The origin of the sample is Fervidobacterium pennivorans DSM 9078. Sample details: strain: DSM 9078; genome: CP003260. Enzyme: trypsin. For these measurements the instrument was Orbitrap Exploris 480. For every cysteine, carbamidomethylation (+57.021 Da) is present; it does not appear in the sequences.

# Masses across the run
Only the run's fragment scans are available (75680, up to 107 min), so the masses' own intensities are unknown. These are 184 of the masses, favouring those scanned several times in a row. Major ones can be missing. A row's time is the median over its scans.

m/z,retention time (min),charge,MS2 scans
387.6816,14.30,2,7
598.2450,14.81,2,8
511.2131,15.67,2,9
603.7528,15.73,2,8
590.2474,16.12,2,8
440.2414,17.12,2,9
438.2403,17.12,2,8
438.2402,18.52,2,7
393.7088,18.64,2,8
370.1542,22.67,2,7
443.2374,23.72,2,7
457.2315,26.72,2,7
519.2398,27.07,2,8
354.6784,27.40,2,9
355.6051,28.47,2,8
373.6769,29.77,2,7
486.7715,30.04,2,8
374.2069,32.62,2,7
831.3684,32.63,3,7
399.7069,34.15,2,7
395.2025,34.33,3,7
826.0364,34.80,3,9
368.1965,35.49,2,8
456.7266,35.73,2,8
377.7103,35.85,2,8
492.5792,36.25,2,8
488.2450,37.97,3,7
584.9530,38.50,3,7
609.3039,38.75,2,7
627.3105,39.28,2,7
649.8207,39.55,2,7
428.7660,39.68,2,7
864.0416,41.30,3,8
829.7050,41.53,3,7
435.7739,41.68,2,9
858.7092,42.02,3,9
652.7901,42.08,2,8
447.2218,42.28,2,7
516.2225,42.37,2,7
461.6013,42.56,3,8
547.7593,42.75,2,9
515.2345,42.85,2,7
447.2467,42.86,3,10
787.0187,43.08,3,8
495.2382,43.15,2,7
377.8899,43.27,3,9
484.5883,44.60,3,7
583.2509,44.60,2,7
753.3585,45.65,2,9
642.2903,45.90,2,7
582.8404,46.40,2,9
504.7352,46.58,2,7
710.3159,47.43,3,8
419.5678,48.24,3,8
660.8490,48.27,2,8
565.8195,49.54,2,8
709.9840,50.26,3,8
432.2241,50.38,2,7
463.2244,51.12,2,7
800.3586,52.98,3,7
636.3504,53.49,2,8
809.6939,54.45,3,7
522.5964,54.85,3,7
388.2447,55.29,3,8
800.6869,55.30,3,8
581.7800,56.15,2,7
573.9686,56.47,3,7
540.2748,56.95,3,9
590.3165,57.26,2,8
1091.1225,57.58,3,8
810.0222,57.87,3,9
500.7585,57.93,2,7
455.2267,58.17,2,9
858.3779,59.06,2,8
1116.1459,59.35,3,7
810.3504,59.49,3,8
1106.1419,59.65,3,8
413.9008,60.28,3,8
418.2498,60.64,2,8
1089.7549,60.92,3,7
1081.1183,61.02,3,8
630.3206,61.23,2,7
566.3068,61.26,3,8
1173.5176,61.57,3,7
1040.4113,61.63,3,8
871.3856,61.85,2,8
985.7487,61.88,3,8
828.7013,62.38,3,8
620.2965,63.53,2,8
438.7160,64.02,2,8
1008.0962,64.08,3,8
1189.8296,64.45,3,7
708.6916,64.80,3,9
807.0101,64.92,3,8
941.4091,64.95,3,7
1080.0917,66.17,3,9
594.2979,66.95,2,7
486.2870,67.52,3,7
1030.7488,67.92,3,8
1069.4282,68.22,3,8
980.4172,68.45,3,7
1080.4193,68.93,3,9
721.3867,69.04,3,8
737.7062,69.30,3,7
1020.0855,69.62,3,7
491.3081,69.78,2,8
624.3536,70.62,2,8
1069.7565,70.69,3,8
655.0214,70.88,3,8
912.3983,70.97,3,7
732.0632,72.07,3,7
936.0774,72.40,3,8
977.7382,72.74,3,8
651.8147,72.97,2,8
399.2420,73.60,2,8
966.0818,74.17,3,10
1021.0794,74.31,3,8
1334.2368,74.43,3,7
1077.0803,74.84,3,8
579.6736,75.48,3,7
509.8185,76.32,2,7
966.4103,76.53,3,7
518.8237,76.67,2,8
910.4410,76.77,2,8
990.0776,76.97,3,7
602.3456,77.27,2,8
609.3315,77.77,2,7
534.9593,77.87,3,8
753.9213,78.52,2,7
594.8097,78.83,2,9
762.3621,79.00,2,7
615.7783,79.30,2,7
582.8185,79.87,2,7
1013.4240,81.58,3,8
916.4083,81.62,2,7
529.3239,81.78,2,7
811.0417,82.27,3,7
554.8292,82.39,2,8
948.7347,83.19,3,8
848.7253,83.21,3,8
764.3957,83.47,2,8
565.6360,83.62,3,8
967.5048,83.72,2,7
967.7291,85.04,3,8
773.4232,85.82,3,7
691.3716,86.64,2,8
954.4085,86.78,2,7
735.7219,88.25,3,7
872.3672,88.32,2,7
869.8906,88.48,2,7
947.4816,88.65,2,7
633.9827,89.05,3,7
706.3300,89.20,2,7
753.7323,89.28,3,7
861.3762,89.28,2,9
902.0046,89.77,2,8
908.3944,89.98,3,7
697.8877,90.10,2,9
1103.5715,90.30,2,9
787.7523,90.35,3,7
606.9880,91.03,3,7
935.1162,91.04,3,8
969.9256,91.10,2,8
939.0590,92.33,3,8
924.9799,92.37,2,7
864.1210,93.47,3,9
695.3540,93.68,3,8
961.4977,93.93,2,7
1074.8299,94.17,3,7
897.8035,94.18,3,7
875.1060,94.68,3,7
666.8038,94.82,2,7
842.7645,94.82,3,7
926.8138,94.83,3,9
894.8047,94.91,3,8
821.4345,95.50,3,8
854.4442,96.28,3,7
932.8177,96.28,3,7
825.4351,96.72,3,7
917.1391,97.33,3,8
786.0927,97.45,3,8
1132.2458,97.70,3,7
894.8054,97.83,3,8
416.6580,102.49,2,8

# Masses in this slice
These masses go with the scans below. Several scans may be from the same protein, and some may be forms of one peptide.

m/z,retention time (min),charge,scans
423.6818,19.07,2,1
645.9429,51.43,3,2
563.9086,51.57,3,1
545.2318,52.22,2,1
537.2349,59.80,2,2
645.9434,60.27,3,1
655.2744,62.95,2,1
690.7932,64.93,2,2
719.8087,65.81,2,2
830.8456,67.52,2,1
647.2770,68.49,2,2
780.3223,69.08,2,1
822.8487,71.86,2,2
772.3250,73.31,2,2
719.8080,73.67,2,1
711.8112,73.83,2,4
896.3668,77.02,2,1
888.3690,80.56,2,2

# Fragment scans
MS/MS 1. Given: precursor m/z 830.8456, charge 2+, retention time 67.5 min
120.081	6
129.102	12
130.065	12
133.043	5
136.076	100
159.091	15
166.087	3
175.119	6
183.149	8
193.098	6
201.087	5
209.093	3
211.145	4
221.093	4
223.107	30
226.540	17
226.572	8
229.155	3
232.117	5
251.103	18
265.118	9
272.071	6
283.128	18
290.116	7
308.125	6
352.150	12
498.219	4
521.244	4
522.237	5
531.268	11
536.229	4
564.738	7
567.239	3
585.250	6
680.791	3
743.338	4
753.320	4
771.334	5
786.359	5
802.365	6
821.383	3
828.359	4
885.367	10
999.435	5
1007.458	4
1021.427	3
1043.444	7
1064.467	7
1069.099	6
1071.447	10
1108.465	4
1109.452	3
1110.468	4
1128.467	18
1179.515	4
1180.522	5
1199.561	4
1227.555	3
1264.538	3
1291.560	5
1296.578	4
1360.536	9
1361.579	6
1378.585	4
Annotation: 136.076 (immonium Y), 159.091 (immonium W), 193.098 (int GY-28), 221.093 (int GY), 223.107 (int YS-28), 251.103 (int YS), 265.118 (y2-18), 283.128 (y2), 290.116 (int GYS-18), 308.125 (int GYS), 352.150 (y3-18), 498.219 (b4), 536.229 (b9^2), 564.738 (b10^2), 567.239 (b5-18), 585.250 (b5), 680.791 (b12-18^2), 753.320 (b6-18), 771.334 (b6), 828.359 (b7), 885.367 (b8), 1007.458 (b9-64), 1064.467 (b10-64), 1071.447 (b9), 1110.468 (b10-18), 1128.467 (b10), 1360.536 (b12-18), 1378.585 (b12)
Sequences that fit:
1. VM(ox)NHSWGGWGYSYT - 95%
2. VMNH(ox)SWGGWGYSYT - 5%
These differ only in where the modification sits.
Protein: Fervidolysin (fls, Q93LQ6)

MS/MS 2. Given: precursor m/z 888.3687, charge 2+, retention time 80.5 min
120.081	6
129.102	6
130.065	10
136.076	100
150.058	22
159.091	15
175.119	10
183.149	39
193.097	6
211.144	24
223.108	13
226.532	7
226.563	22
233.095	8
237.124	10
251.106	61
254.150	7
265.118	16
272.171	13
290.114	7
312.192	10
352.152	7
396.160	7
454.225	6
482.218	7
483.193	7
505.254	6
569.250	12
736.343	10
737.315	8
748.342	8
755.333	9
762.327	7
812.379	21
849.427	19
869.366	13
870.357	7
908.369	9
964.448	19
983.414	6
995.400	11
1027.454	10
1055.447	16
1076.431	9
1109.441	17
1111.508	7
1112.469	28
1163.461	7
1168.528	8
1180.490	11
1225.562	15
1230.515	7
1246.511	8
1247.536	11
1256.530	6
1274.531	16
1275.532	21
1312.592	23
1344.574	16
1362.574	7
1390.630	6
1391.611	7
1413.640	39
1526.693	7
Annotation: 136.076 (immonium Y), 150.058 (y1), 159.091 (immonium W), 233.095 (y2-18), 251.106 (y2), 352.152 (int SYT), 396.160 (y3-18), 454.225 (a4), 482.218 (b4), 483.193 (y4-18), 569.250 (b5), 737.315 (b6-18), 755.333 (b6), 869.366 (b8), 1027.454 (a9), 1055.447 (b9), 1112.469 (b10), 1247.536 (a11), 1275.532 (b11), 1344.574 (b12-18), 1362.574 (b12)
Sequences that fit:
1. VMNHSWGGWGYSYTM - 99%
Protein: Fervidolysin (fls, Q93LQ6)

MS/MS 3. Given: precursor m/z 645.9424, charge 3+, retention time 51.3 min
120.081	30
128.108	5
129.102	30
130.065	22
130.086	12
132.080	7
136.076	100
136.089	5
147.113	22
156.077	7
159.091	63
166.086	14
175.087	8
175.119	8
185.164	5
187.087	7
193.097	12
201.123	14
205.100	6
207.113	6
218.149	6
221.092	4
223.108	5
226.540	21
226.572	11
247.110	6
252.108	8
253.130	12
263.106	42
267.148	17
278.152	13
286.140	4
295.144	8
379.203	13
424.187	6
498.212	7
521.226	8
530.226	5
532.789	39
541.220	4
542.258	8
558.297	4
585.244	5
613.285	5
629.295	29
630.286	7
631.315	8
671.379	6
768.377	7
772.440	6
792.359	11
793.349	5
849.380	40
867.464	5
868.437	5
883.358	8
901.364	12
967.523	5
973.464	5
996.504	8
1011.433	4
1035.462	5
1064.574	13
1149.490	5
Annotation: 129.102 (y1-18), 130.086 (y1-17), 136.076 (immonium Y), 147.113 (y1), 159.091 (immonium W), 193.097 (int GY-28), 221.092 (int GY), 252.108 (int NH), 263.106 (b2), 278.152 (y2), 379.203 (y3), 542.258 (y4), 629.295 (y5), 792.359 (y6), 849.380 (y7), 883.358 (b8-18), 901.364 (b8), 1035.462 (y8), 1149.490 (y10)
Sequences that fit:
1. VM(diox)NHSWGGWGYSYTMK - 70%
2. VMNHSW(diox)GGWGYSYTMK - 20%
These differ only in where the modification sits.
Protein: Fervidolysin (fls, Q93LQ6)

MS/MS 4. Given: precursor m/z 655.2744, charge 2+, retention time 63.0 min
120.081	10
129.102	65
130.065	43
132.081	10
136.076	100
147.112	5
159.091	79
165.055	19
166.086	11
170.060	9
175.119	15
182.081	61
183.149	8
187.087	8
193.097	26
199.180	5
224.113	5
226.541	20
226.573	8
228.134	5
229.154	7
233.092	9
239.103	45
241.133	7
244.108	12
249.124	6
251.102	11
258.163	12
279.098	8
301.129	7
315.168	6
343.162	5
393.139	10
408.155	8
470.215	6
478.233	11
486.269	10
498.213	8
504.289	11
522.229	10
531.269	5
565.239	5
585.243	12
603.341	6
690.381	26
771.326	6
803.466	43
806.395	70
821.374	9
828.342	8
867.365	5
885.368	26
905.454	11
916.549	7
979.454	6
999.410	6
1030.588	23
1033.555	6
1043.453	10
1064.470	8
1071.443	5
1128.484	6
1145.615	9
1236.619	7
Compared with scan 1, the neutral mass is about 351.14 Da lighter. Recurring here: scan 1's b4, b5, b6, b7, b8, b9 and b10.
Annotation: 136.076 (immonium Y), 159.091 (immonium W), 182.081 (y1), 239.103 (y2), 301.129 (int WGG), 470.215 (a4), 498.213 (b4), 585.243 (b5), 771.326 (b6), 821.374 (b8-64), 828.342 (b7), 867.365 (b8-18), 885.368 (b8), 1043.453 (a9), 1064.470 (b10-64), 1071.443 (b9), 1128.484 (b10)
Sequences that fit:
1. VM(ox)NHSWGGWGY - 90%
2. VMNH(ox)SWGGWGY - 10%
These differ only in where the modification sits.
Protein: Fervidolysin (fls, Q93LQ6)

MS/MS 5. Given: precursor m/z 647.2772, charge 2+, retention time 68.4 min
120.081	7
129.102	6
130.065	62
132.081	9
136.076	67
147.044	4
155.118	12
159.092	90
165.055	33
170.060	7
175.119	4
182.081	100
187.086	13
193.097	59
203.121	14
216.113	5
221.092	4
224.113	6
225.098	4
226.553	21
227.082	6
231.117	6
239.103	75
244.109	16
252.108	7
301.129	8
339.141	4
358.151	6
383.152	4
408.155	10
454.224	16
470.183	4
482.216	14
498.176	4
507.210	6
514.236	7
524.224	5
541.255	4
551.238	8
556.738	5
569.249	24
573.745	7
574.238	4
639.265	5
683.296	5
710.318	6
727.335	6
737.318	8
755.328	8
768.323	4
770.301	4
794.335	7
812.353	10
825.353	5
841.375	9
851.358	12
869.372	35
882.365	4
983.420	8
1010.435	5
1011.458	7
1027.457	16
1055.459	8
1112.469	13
Compared with scan 4, this peptide measures about 15.99 Da lighter. Shared peaks include that scan's y1 and y2. Shifted by that mass: scan 4's b4 to 482.216, b5 to 569.249, b6 to 755.328, b7 to 812.353, b8 to 869.372.
Annotation: 136.076 (immonium Y), 159.092 (immonium W), 182.081 (y1), 203.121 (a2), 216.113 (int WG-28), 221.092 (y2-18), 224.113 (int NH-28), 225.098 (int HS), 231.117 (b2), 239.103 (y2), 244.109 (int WG), 252.108 (int NH), 301.129 (int WGG), 339.141 (int NHS), 358.151 (int GGWG), 383.152 (int MNH), 454.224 (a4), 470.183 (int MNHS), 482.216 (b4), 541.255 (a5), 551.238 (b5-18), 556.738 (b10^2), 569.249 (b5), 727.335 (a6), 737.318 (b6-18), 755.328 (b6), 794.335 (b7-18), 812.353 (b7), 841.375 (a8), 851.358 (b8-18), 869.372 (b8), 1027.457 (a9), 1055.459 (b9), 1112.469 (b10)
Sequences that fit:
1. VMNHSWGGWGY - 99%
Protein: Fervidolysin (fls, Q93LQ6)

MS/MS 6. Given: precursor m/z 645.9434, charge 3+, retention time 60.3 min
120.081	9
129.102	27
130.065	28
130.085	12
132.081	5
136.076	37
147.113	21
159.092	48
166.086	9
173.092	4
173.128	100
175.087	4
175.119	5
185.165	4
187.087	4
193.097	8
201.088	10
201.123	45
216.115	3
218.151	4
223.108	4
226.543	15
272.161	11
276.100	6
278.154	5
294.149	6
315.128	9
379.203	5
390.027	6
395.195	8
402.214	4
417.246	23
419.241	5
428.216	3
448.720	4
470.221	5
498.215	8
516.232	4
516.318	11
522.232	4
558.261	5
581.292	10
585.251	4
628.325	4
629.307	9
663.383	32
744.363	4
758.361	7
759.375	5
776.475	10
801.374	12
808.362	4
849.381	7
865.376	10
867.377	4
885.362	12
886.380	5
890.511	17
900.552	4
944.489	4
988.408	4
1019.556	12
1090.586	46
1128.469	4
Compared with scan 1, the neutral mass is about 275.13 Da heavier. Recurring here: scan 1's b4, b5, b8 and b10. Moved by the same mass: scan 1's y2 to 558.261 (y4 here).
Annotation: 129.102 (y1-18), 130.085 (y1-17), 136.076 (immonium Y), 147.113 (y1), 159.092 (immonium W), 294.149 (y2), 395.195 (y3), 470.221 (a4), 498.215 (b4), 558.261 (y4), 581.292 (y5-64), 585.251 (b5), 801.374 (y7-64), 808.362 (y6), 865.376 (y7), 885.362 (b8), 1128.469 (b10)
Sequences that fit:
1. VM(ox)NHSWGGWGYSYTM(ox)K - 99%
Protein: Fervidolysin (fls, Q93LQ6)

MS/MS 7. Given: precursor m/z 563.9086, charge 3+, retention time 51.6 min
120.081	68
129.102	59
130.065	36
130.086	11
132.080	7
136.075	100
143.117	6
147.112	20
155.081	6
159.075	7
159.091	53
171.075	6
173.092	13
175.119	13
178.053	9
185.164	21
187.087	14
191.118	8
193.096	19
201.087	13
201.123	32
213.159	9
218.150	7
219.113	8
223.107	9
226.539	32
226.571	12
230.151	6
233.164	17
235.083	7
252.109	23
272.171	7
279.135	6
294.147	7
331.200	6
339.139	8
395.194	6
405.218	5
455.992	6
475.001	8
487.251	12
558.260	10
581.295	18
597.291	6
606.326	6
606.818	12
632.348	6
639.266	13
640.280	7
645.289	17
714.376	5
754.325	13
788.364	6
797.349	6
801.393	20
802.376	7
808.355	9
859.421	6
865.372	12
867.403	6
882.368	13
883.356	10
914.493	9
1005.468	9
Compared with scan 6, the neutral mass is about 246.10 Da lighter. Shared peaks include that scan's y1, y2, y3, y4, y6 and y7. Shifted by that mass: that scan's b4 to 252.109 (b2 here), b5 to 339.139 (b3 here), b8 to 639.266 (b6 here), b10 to 882.368 (b8 here).
Annotation: 129.102 (y1-18), 130.086 (y1-17), 136.075 (immonium Y), 147.112 (y1), 159.091 (immonium W), 230.151 (y2-64), 235.083 (b2-17), 252.109 (b2), 294.147 (y2), 339.139 (b3), 395.194 (y3), 558.260 (y4), 581.295 (y5-64), 639.266 (b6), 645.289 (y5), 808.355 (y6), 865.372 (y7), 882.368 (b8)
Sequences that fit:
1. NHSWGGWGYSYTM(ox)K - 99%
Protein: Fervidolysin (fls, Q93LQ6)

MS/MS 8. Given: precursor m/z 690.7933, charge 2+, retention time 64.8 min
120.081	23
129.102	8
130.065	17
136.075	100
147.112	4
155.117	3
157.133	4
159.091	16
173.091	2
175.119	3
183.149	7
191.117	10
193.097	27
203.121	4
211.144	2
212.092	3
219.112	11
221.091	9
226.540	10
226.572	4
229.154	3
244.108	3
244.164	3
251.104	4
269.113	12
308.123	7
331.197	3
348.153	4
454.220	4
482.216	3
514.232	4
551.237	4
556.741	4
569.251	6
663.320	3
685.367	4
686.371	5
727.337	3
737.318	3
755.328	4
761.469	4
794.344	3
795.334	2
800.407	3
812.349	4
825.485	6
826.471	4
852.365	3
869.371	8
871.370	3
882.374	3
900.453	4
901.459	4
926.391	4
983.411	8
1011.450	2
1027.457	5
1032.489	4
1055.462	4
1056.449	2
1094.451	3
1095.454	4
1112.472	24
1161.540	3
Compared with scan 5, the neutral mass is about 87.03 Da heavier. The peaks in common include that scan's b4, b5, b6, b7, b8, b10 and b10^2. Shifted by that mass: scan 5's y1 to 269.113 (y2 here).
Annotation: 136.075 (immonium Y), 159.091 (immonium W), 193.097 (int GY-28), 203.121 (a2), 221.091 (int GY), 244.108 (int WG), 251.104 (y2-18), 269.113 (y2), 308.123 (y3-18), 454.220 (a4), 482.216 (b4), 551.237 (b5-18), 556.741 (b10^2), 569.251 (b5), 727.337 (a6), 737.318 (b6-18), 755.328 (b6), 794.344 (b7-18), 812.349 (b7), 869.371 (b8), 1095.454 (b10-17), 1112.472 (b10)
Sequences that fit:
1. VMNHSWGGWGYS - 99%
Protein: Fervidolysin (fls, Q93LQ6)

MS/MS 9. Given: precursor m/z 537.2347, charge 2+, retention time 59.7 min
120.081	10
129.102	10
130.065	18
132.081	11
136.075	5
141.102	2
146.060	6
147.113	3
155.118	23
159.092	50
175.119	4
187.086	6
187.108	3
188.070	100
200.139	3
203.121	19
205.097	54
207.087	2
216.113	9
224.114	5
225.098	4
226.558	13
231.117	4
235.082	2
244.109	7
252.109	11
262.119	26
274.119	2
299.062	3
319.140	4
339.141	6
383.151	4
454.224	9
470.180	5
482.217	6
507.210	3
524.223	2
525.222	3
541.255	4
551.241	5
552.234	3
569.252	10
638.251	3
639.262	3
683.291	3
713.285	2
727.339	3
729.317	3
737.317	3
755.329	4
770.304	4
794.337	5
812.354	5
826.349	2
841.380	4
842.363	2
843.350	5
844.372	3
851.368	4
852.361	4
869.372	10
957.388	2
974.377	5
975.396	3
Relative to scan 5, the neutral mass is about 220.09 Da lighter. The peaks in common include scan 5's b2, b4, b5, b6, b7 and b8.
Annotation: 159.092 (immonium W), 187.086 (y1-18), 203.121 (a2), 205.097 (y1), 207.087 (int HS-18), 224.114 (int NH-28), 225.098 (int HS), 231.117 (b2), 244.109 (y2-18), 252.109 (int NH), 262.119 (y2), 274.119 (int SW), 319.140 (y3), 339.141 (int NHS), 383.151 (int MNH), 454.224 (a4), 470.180 (int MNHS), 482.217 (b4), 525.222 (int NHSW), 541.255 (a5), 551.241 (b5-18), 569.252 (b5), 727.339 (a6), 729.317 (y6), 737.317 (b6-18), 755.329 (b6), 794.337 (b7-18), 812.354 (b7), 841.380 (a8), 843.350 (y7), 851.368 (b8-18), 869.372 (b8)
Sequences that fit:
1. VMNHSWGGW - 99%
Protein: Fervidolysin (fls, Q93LQ6)

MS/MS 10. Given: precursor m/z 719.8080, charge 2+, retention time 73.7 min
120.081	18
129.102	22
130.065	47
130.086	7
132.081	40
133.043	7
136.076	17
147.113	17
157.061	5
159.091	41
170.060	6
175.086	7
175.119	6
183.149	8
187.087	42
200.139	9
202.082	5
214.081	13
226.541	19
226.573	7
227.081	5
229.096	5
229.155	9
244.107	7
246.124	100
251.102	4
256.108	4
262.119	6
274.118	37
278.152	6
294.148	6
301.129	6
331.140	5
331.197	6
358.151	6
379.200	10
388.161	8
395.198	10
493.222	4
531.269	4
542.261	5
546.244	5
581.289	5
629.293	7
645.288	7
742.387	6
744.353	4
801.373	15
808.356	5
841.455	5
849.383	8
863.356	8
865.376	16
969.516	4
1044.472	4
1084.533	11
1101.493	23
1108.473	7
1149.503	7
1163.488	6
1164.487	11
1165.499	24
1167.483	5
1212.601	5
Relative to scan 7, this peptide measures about 251.10 Da lighter. Shared peaks include scan 7's y1, y2, y3, y5, y6 and y7. Moved by the same mass: scan 7's b6 to 388.161 (b4 here).
Annotation: 129.102 (y1-18), 130.086 (y1-17), 136.076 (immonium Y), 147.113 (y1), 159.091 (immonium W), 244.107 (int WG), 246.124 (a2), 251.102 (int YS), 256.108 (b2-18), 274.118 (b2), 294.148 (y2), 301.129 (int WGG), 331.140 (b3), 331.197 (y3-64), 358.151 (int GGWG), 388.161 (b4), 395.198 (y3), 581.289 (y5-64), 645.288 (y5), 744.353 (y6-64), 801.373 (y7-64), 808.356 (y6), 865.376 (y7), 1044.472 (y9-64), 1101.493 (y10-64), 1108.473 (y9), 1165.499 (y10)
Sequences that fit:
1. SWGGWGYSYTM(ox)K - 95%
Protein: Fervidolysin (fls, Q93LQ6)

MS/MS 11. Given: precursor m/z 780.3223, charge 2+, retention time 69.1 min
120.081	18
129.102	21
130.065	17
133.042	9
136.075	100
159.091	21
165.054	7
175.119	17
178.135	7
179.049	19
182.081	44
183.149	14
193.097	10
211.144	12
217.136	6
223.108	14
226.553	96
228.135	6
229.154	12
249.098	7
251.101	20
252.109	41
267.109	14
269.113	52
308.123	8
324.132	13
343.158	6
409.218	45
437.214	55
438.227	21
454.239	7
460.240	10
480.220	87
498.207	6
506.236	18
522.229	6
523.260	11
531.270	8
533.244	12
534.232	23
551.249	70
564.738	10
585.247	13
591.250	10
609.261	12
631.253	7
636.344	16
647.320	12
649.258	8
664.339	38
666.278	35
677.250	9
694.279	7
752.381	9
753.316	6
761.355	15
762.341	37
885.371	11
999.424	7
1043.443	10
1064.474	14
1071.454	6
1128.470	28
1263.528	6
Compared with scan 1, this peptide measures about 101.05 Da lighter. The peaks in common include scan 1's b4, b5, b8, b9, b10 and b10^2. Moved by the same mass: scan 1's y2 to 182.081 (y1 here).
Annotation: 136.075 (immonium Y), 159.091 (immonium W), 182.081 (y1), 251.101 (y2-18), 269.113 (y2), 308.123 (int GYS), 498.207 (b4), 564.738 (b10^2), 585.247 (b5), 591.250 (y10-18^2), 753.316 (b6-18), 885.371 (b8), 1064.474 (b10-64), 1071.454 (b9), 1128.470 (b10)
Sequences that fit:
1. VM(ox)NHSWGGWGYSY - 90%
2. VMNH(ox)SWGGWGYSY - 5%
These differ only in where the modification sits.
Protein: Fervidolysin (fls, Q93LQ6)

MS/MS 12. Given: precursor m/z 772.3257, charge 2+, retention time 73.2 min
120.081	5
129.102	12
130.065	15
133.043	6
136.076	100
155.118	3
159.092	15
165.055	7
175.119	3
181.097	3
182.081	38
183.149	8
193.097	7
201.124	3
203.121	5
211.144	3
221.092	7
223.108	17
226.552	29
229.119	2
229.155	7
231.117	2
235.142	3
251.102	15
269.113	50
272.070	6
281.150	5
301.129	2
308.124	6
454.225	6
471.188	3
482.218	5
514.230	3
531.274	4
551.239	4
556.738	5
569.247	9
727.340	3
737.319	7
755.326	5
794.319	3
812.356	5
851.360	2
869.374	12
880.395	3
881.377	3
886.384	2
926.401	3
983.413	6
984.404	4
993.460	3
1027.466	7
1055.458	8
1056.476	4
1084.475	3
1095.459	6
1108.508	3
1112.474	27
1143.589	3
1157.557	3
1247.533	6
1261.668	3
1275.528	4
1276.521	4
Against scan 11, this peptide measures about 15.99 Da lighter. Shared peaks include that scan's y1 and y2. Moved by the same mass: scan 11's b4 to 482.218, b5 to 569.247, b8 to 869.374, b9 to 1055.458, b10 to 1112.474.
Annotation: 136.076 (immonium Y), 159.092 (immonium W), 182.081 (y1), 193.097 (int GY-28), 203.121 (a2), 221.092 (int GY), 231.117 (b2), 251.102 (y2-18), 269.113 (y2), 301.129 (int WGG), 308.124 (int GYS), 454.225 (a4), 471.188 (y4-18), 482.218 (b4), 551.239 (b5-18), 556.738 (b10^2), 569.247 (b5), 737.319 (b6-18), 755.326 (b6), 812.356 (b7), 851.360 (b8-18), 869.374 (b8), 1055.458 (b9), 1084.475 (a10), 1095.459 (b10-17), 1112.474 (b10), 1275.528 (b11), 1276.521 (b11+i)
Sequences that fit:
1. VMNHSWGGWGYSY - 99%
Protein: Fervidolysin (fls, Q93LQ6)

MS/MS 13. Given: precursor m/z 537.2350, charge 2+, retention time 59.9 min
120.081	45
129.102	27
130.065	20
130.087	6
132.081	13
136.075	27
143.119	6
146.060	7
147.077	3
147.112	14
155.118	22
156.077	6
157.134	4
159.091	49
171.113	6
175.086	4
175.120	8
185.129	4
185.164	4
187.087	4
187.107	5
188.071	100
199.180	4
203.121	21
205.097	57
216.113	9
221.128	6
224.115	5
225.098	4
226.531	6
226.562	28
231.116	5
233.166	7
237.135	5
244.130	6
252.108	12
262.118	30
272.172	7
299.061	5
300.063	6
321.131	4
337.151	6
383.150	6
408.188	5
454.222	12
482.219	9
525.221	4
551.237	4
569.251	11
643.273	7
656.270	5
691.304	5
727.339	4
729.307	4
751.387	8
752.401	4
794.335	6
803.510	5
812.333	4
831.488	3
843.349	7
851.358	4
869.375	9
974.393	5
The same precursor as scan 9 and at about the same time. Recurring here: that scan's b2, b4, b5, b8, y1, y2, y6 and y7.
Annotation: 159.091 (immonium W), 187.087 (y1-18), 203.121 (a2), 205.097 (y1), 231.116 (b2), 262.118 (y2), 383.150 (int MNH), 454.222 (a4), 482.219 (b4), 525.221 (int NHSW), 551.237 (b5-18), 569.251 (b5), 729.307 (y6), 794.335 (b7-18), 843.349 (y7), 851.358 (b8-18), 869.375 (b8), 974.393 (y8)
Sequences that fit:
1. VMNHSWGGW - 99%
Protein: Fervidolysin (fls, Q93LQ6)

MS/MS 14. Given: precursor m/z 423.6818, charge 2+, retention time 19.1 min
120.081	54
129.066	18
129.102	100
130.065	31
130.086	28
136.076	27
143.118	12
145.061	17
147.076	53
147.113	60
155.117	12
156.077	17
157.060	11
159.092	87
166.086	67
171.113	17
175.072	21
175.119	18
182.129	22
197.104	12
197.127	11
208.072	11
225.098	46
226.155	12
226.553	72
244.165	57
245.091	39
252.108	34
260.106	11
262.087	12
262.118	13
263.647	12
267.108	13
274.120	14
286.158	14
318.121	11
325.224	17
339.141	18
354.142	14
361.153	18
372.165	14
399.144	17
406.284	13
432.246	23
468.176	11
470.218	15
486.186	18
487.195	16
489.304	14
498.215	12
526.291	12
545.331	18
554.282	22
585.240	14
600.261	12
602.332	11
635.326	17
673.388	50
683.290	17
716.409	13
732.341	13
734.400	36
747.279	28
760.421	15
Annotation: 159.092 (immonium W), 262.118 (y2), 361.153 (b3), 470.218 (a4), 498.215 (b4), 585.240 (b5), 600.261 (y5), 683.290 (y6-64), 747.279 (y6)
Sequences that fit:
1. VM(ox)NHSWG - 70%
2. something unlisted - 30%
Protein: Fervidolysin (fls, Q93LQ6), if the peptide is right

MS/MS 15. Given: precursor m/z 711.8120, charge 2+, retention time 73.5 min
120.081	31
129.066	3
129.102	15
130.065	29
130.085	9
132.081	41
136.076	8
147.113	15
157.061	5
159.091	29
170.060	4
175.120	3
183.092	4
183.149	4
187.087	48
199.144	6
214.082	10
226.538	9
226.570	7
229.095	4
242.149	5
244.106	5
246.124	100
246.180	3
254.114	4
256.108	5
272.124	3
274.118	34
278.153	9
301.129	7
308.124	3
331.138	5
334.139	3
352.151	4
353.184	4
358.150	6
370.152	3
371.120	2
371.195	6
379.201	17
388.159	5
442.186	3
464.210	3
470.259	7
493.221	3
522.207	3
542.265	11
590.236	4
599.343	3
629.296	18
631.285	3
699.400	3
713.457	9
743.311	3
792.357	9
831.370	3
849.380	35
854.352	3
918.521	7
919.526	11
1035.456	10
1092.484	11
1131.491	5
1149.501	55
Against scan 10, the neutral mass is about 15.99 Da lighter. Recurring here: scan 10's b2, b3, b4 and y1. Shifted by that mass: scan 10's y2 to 278.153, y3 to 379.201, y5 to 629.296, y6 to 792.357, y7 to 849.380.
Annotation: 129.102 (y1-18), 130.085 (y1-17), 136.076 (immonium Y), 147.113 (y1), 159.091 (immonium W), 244.106 (int WG), 246.124 (a2), 256.108 (b2-18), 274.118 (b2), 278.153 (y2), 301.129 (int WGG), 308.124 (int GYS), 331.138 (b3), 334.139 (int SYT-18), 352.151 (int SYT), 358.150 (int GGWG), 370.152 (b4-18), 379.201 (y3), 388.159 (b4), 542.265 (y4), 629.296 (y5), 792.357 (y6), 831.370 (y7-18), 849.380 (y7), 1035.456 (y8), 1092.484 (y9), 1131.491 (y10-18), 1149.501 (y10)
Sequences that fit:
1. SWGGWGYSYTMK - 99%
Protein: Fervidolysin (fls, Q93LQ6)

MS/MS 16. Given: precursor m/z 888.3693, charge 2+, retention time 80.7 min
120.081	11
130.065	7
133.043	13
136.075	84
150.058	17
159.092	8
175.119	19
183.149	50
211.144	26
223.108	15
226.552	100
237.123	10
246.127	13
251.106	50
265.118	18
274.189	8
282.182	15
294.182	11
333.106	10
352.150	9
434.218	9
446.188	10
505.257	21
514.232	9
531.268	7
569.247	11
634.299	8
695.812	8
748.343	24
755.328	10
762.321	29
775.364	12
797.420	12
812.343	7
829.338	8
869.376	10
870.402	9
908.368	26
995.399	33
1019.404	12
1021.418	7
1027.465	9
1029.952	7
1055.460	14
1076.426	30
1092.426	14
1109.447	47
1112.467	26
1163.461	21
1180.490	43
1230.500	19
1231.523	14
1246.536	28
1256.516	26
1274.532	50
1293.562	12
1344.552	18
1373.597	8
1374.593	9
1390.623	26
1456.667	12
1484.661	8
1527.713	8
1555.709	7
Same precursor as scan 2 and at about the same time. Shared peaks include that scan's b5, b6, b8, b9, b10, y1 and y2.
Annotation: 136.075 (immonium Y), 150.058 (y1), 159.092 (immonium W), 251.106 (y2), 352.150 (int SYT), 569.247 (b5), 755.328 (b6), 812.343 (b7), 869.376 (b8), 1021.418 (y9), 1055.460 (b9), 1112.467 (b10), 1344.552 (b12-18)
Sequences that fit:
1. VMNHSWGGWGYSYTM - 99%
Protein: Fervidolysin (fls, Q93LQ6)

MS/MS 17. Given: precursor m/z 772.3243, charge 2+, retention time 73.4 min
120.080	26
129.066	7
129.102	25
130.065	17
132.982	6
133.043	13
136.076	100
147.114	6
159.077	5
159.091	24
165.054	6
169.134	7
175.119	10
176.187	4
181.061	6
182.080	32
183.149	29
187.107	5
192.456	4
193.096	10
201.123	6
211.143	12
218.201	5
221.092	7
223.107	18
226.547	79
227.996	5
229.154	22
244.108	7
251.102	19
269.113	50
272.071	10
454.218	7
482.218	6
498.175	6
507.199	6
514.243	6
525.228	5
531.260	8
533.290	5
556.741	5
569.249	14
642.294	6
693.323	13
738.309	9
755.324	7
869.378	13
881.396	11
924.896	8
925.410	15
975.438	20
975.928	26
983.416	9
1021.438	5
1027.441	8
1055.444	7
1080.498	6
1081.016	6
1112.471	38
Same precursor as scan 12 and at about the same time. Shared peaks include that scan's b5, b6, b8, b9, b10, b10^2, y1 and y2.
Annotation: 136.076 (immonium Y), 159.091 (immonium W), 182.080 (y1), 251.102 (y2-18), 269.113 (y2), 482.218 (b4), 556.741 (b10^2), 569.249 (b5), 738.309 (b6-17), 755.324 (b6), 869.378 (b8), 1055.444 (b9), 1112.471 (b10)
Sequences that fit:
1. VMNHSWGGWGYSY - 99%
Protein: Fervidolysin (fls, Q93LQ6)

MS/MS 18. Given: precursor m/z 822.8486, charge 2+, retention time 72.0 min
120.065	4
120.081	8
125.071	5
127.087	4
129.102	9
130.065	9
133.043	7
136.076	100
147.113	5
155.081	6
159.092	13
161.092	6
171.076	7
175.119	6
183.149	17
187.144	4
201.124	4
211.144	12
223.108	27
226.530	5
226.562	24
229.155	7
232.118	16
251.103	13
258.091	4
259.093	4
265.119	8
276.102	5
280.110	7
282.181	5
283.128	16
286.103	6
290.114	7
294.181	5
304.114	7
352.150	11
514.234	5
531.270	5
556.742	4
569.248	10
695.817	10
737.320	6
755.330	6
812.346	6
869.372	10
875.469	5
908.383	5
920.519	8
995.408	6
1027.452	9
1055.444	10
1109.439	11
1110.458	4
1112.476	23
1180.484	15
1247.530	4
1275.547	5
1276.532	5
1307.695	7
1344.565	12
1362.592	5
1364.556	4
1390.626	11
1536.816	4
Compared with scan 1, the neutral mass is about 15.99 Da lighter. Recurring here: scan 1's y2. Moved by the same mass: scan 1's b5 to 569.248, b6 to 755.330, b7 to 812.346, b8 to 869.372, b9 to 1055.444.
Annotation: 120.065 (y1), 136.076 (immonium Y), 159.092 (immonium W), 223.108 (int YS-28), 251.103 (int YS), 265.119 (y2-18), 283.128 (y2), 352.150 (y3-18), 556.742 (b10^2), 569.248 (b5), 737.320 (b6-18), 755.330 (b6), 812.346 (b7), 869.372 (b8), 1027.452 (a9), 1055.444 (b9), 1112.476 (b10), 1275.547 (b11), 1344.565 (b12-18), 1362.592 (b12)
Sequences that fit:
1. VMNHSWGGWGYSYT - 99%
Protein: Fervidolysin (fls, Q93LQ6)

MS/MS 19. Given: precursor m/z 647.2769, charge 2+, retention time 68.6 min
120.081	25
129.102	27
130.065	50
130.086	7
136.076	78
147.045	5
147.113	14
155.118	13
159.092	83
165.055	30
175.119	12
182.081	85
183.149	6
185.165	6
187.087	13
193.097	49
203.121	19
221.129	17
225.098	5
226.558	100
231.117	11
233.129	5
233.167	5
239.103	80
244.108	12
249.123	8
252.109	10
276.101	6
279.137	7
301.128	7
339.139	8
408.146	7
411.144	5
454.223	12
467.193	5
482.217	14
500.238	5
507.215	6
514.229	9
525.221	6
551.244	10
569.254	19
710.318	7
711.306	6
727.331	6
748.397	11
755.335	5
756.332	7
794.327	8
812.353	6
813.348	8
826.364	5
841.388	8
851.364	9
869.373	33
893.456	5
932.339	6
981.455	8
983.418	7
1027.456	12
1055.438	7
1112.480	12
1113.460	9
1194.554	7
The same precursor as scan 5 and at about the same time. The peaks in common include scan 5's b5, b6, b7, b8, b9, b10, y1 and y2.
Annotation: 136.076 (immonium Y), 159.092 (immonium W), 182.081 (y1), 203.121 (a2), 225.098 (int HS), 231.117 (b2), 239.103 (y2), 244.108 (int WG), 252.109 (int NH), 301.128 (int WGG), 454.223 (a4), 482.217 (b4), 525.221 (int NHSW), 551.244 (b5-18), 569.254 (b5), 727.331 (a6), 755.335 (b6), 812.353 (b7), 851.364 (b8-18), 869.373 (b8), 1027.456 (a9), 1055.438 (b9), 1112.480 (b10)
Sequences that fit:
1. VMNHSWGGWGY - 99%
Protein: Fervidolysin (fls, Q93LQ6)

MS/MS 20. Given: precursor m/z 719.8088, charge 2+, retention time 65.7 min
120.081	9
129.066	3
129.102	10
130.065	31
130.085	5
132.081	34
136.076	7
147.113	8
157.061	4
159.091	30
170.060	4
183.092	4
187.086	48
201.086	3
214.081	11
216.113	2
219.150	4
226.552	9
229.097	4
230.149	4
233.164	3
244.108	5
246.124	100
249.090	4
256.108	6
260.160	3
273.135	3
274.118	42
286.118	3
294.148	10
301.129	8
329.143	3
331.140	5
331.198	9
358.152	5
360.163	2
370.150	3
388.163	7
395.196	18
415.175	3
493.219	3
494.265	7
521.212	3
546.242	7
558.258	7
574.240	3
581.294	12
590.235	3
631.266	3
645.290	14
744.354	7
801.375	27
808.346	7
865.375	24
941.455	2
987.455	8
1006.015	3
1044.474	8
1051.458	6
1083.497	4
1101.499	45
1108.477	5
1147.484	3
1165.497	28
Same precursor as scan 10, but 8 min earlier. Shared peaks include scan 10's b4, y1, y2, y3, y5, y7, y9 and y10.
Annotation: 129.102 (y1-18), 130.085 (y1-17), 136.076 (immonium Y), 147.113 (y1), 159.091 (immonium W), 216.113 (int WG-28), 230.149 (y2-64), 244.108 (int WG), 246.124 (a2), 249.090 (int TM(ox)), 256.108 (b2-18), 274.118 (b2), 294.148 (y2), 301.129 (int WGG), 331.140 (b3), 331.198 (y3-64), 358.152 (int GGWG), 360.163 (a4), 370.150 (b4-18), 388.163 (b4), 395.196 (y3), 546.242 (a5), 558.258 (y4), 574.240 (b5), 581.294 (y5-64), 631.266 (b6), 645.290 (y5), 744.354 (y6-64), 801.375 (y7-64), 865.375 (y7), 987.455 (y8-64), 1044.474 (y9-64), 1051.458 (y8), 1101.499 (y10-64), 1108.477 (y9), 1147.484 (y10-18), 1165.497 (y10)
Sequences that fit:
1. SWGGWGYSYTM(ox)K - 99%
Protein: Fervidolysin (fls, Q93LQ6)

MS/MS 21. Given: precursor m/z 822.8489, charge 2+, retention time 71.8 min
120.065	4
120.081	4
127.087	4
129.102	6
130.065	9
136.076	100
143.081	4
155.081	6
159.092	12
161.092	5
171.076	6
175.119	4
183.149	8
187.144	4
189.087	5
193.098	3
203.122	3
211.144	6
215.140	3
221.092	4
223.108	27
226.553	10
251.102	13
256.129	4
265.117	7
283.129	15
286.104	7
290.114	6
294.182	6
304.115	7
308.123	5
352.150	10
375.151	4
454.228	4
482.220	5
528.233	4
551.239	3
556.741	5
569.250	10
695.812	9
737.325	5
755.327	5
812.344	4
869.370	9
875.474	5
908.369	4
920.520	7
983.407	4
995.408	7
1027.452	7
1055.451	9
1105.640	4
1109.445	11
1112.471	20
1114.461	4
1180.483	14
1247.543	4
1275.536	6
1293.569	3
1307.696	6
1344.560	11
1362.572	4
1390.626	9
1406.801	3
The same precursor as scan 18 and at about the same time. Recurring here: that scan's b8, b9, b10, b10^2, b11, b12, y1 and y2.
Annotation: 120.065 (y1), 136.076 (immonium Y), 159.092 (immonium W), 193.098 (int GY-28), 203.122 (a2), 221.092 (int GY), 223.108 (int YS-28), 251.102 (int YS), 265.117 (y2-18), 283.129 (y2), 290.114 (int GYS-18), 308.123 (int GYS), 352.150 (y3-18), 482.220 (b4), 528.233 (b9^2), 551.239 (b5-18), 556.741 (b10^2), 569.250 (b5), 737.325 (b6-18), 755.327 (b6), 812.344 (b7), 869.370 (b8), 1027.452 (a9), 1055.451 (b9), 1112.471 (b10), 1247.543 (a11), 1275.536 (b11), 1344.560 (b12-18), 1362.572 (b12)
Sequences that fit:
1. VMNHSWGGWGYSYT - 99%
Protein: Fervidolysin (fls, Q93LQ6)

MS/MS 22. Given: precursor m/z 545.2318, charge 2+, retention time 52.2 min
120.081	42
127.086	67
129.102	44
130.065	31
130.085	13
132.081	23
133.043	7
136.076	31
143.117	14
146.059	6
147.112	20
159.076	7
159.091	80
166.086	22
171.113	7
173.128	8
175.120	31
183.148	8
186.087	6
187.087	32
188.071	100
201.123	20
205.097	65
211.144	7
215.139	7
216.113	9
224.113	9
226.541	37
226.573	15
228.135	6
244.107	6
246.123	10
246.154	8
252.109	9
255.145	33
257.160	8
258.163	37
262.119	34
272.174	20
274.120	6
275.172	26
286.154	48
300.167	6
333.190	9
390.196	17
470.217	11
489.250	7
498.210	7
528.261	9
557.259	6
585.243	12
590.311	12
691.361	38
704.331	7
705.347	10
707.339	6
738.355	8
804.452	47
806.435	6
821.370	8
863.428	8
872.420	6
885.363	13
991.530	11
Compared with scan 13, this peptide measures about 15.99 Da heavier. The peaks in common include that scan's y1 and y2. Shifted by that mass: that scan's b4 to 498.210, b5 to 585.243, b8 to 885.363.
Annotation: 159.091 (immonium W), 187.087 (y1-18), 205.097 (y1), 244.107 (y2-18), 262.119 (y2), 470.217 (a4), 498.210 (b4), 585.243 (b5), 821.370 (b8-64), 885.363 (b8)
Sequences that fit:
1. VM(ox)NHSWGGW - 65%
2. something unlisted - 35%
Protein: Fervidolysin (fls, Q93LQ6), if the peptide is right

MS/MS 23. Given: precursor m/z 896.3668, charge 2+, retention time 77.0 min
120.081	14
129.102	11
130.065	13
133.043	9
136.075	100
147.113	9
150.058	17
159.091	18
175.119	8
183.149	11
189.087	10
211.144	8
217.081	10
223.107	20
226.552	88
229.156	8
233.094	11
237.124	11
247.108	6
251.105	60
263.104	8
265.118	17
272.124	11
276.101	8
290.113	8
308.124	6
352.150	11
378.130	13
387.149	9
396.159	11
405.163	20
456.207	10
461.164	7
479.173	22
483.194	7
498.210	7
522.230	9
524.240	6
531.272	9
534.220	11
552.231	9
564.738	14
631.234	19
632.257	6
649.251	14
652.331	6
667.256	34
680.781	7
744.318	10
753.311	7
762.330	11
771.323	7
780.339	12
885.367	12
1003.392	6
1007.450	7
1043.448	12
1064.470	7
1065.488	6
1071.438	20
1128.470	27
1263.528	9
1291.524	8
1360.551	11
Relative to scan 16, this peptide measures about 16.00 Da heavier. Shared peaks include that scan's y1 and y2. Moved by the same mass: that scan's b6 to 771.323, b8 to 885.367, b9 to 1071.438, b10 to 1128.470.
Annotation: 136.075 (immonium Y), 150.058 (y1), 159.091 (immonium W), 233.094 (y2-18), 247.108 (b2), 251.105 (y2), 290.113 (int GYS-18), 308.124 (int GYS), 352.150 (int SYT), 396.159 (y3-18), 483.194 (y4-18), 498.210 (b4), 564.738 (b10^2), 680.781 (b12-18^2), 753.311 (b6-18), 771.323 (b6), 885.367 (b8), 1003.392 (y9-18), 1007.450 (b9-64), 1043.448 (a9), 1064.470 (b10-64), 1071.438 (b9), 1128.470 (b10), 1263.528 (a11), 1291.524 (b11), 1360.551 (b12-18)
Sequences that fit:
1. VM(ox)NHSWGGWGYSYTM - 98%
Protein: Fervidolysin (fls, Q93LQ6)

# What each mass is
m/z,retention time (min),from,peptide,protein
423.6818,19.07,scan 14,VM(ox)NHSWG (uncertain),"fls, if the peptide is right"
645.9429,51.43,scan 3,VM(diox)NHSWGGWGYSYTMK (site uncertain),fls
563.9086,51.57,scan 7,NHSWGGWGYSYTM(ox)K,fls
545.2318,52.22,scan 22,VM(ox)NHSWGGW (uncertain),"fls, if the peptide is right"
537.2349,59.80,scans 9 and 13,VMNHSWGGW,fls
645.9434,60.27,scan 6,VM(ox)NHSWGGWGYSYTM(ox)K,fls
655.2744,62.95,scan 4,VM(ox)NHSWGGWGY (site uncertain),fls
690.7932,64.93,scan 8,VMNHSWGGWGYS,fls
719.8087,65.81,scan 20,SWGGWGYSYTM(ox)K,fls
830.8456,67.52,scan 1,VM(ox)NHSWGGWGYSYT (site uncertain),fls
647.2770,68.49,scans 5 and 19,VMNHSWGGWGY,fls
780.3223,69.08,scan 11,VM(ox)NHSWGGWGYSY (site uncertain),fls
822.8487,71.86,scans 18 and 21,VMNHSWGGWGYSYT,fls
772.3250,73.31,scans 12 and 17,VMNHSWGGWGYSY,fls
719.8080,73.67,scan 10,SWGGWGYSYTM(ox)K,fls
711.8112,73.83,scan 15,SWGGWGYSYTMK,fls
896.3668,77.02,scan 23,VM(ox)NHSWGGWGYSYTM,fls
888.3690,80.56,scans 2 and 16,VMNHSWGGWGYSYTM,fls

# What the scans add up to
- Scans 1, 2, 3, 4, 5, 6, 7, 8, 9, 10, 11, 12, 13, 15, 16, 17, 18, 19, 20, 21 and 23: 9 peptides of Fervidolysin (fls, Q93LQ6). These scans cover residues 291-306 of its 699 residues. Scans 14 and 22 may belong here too.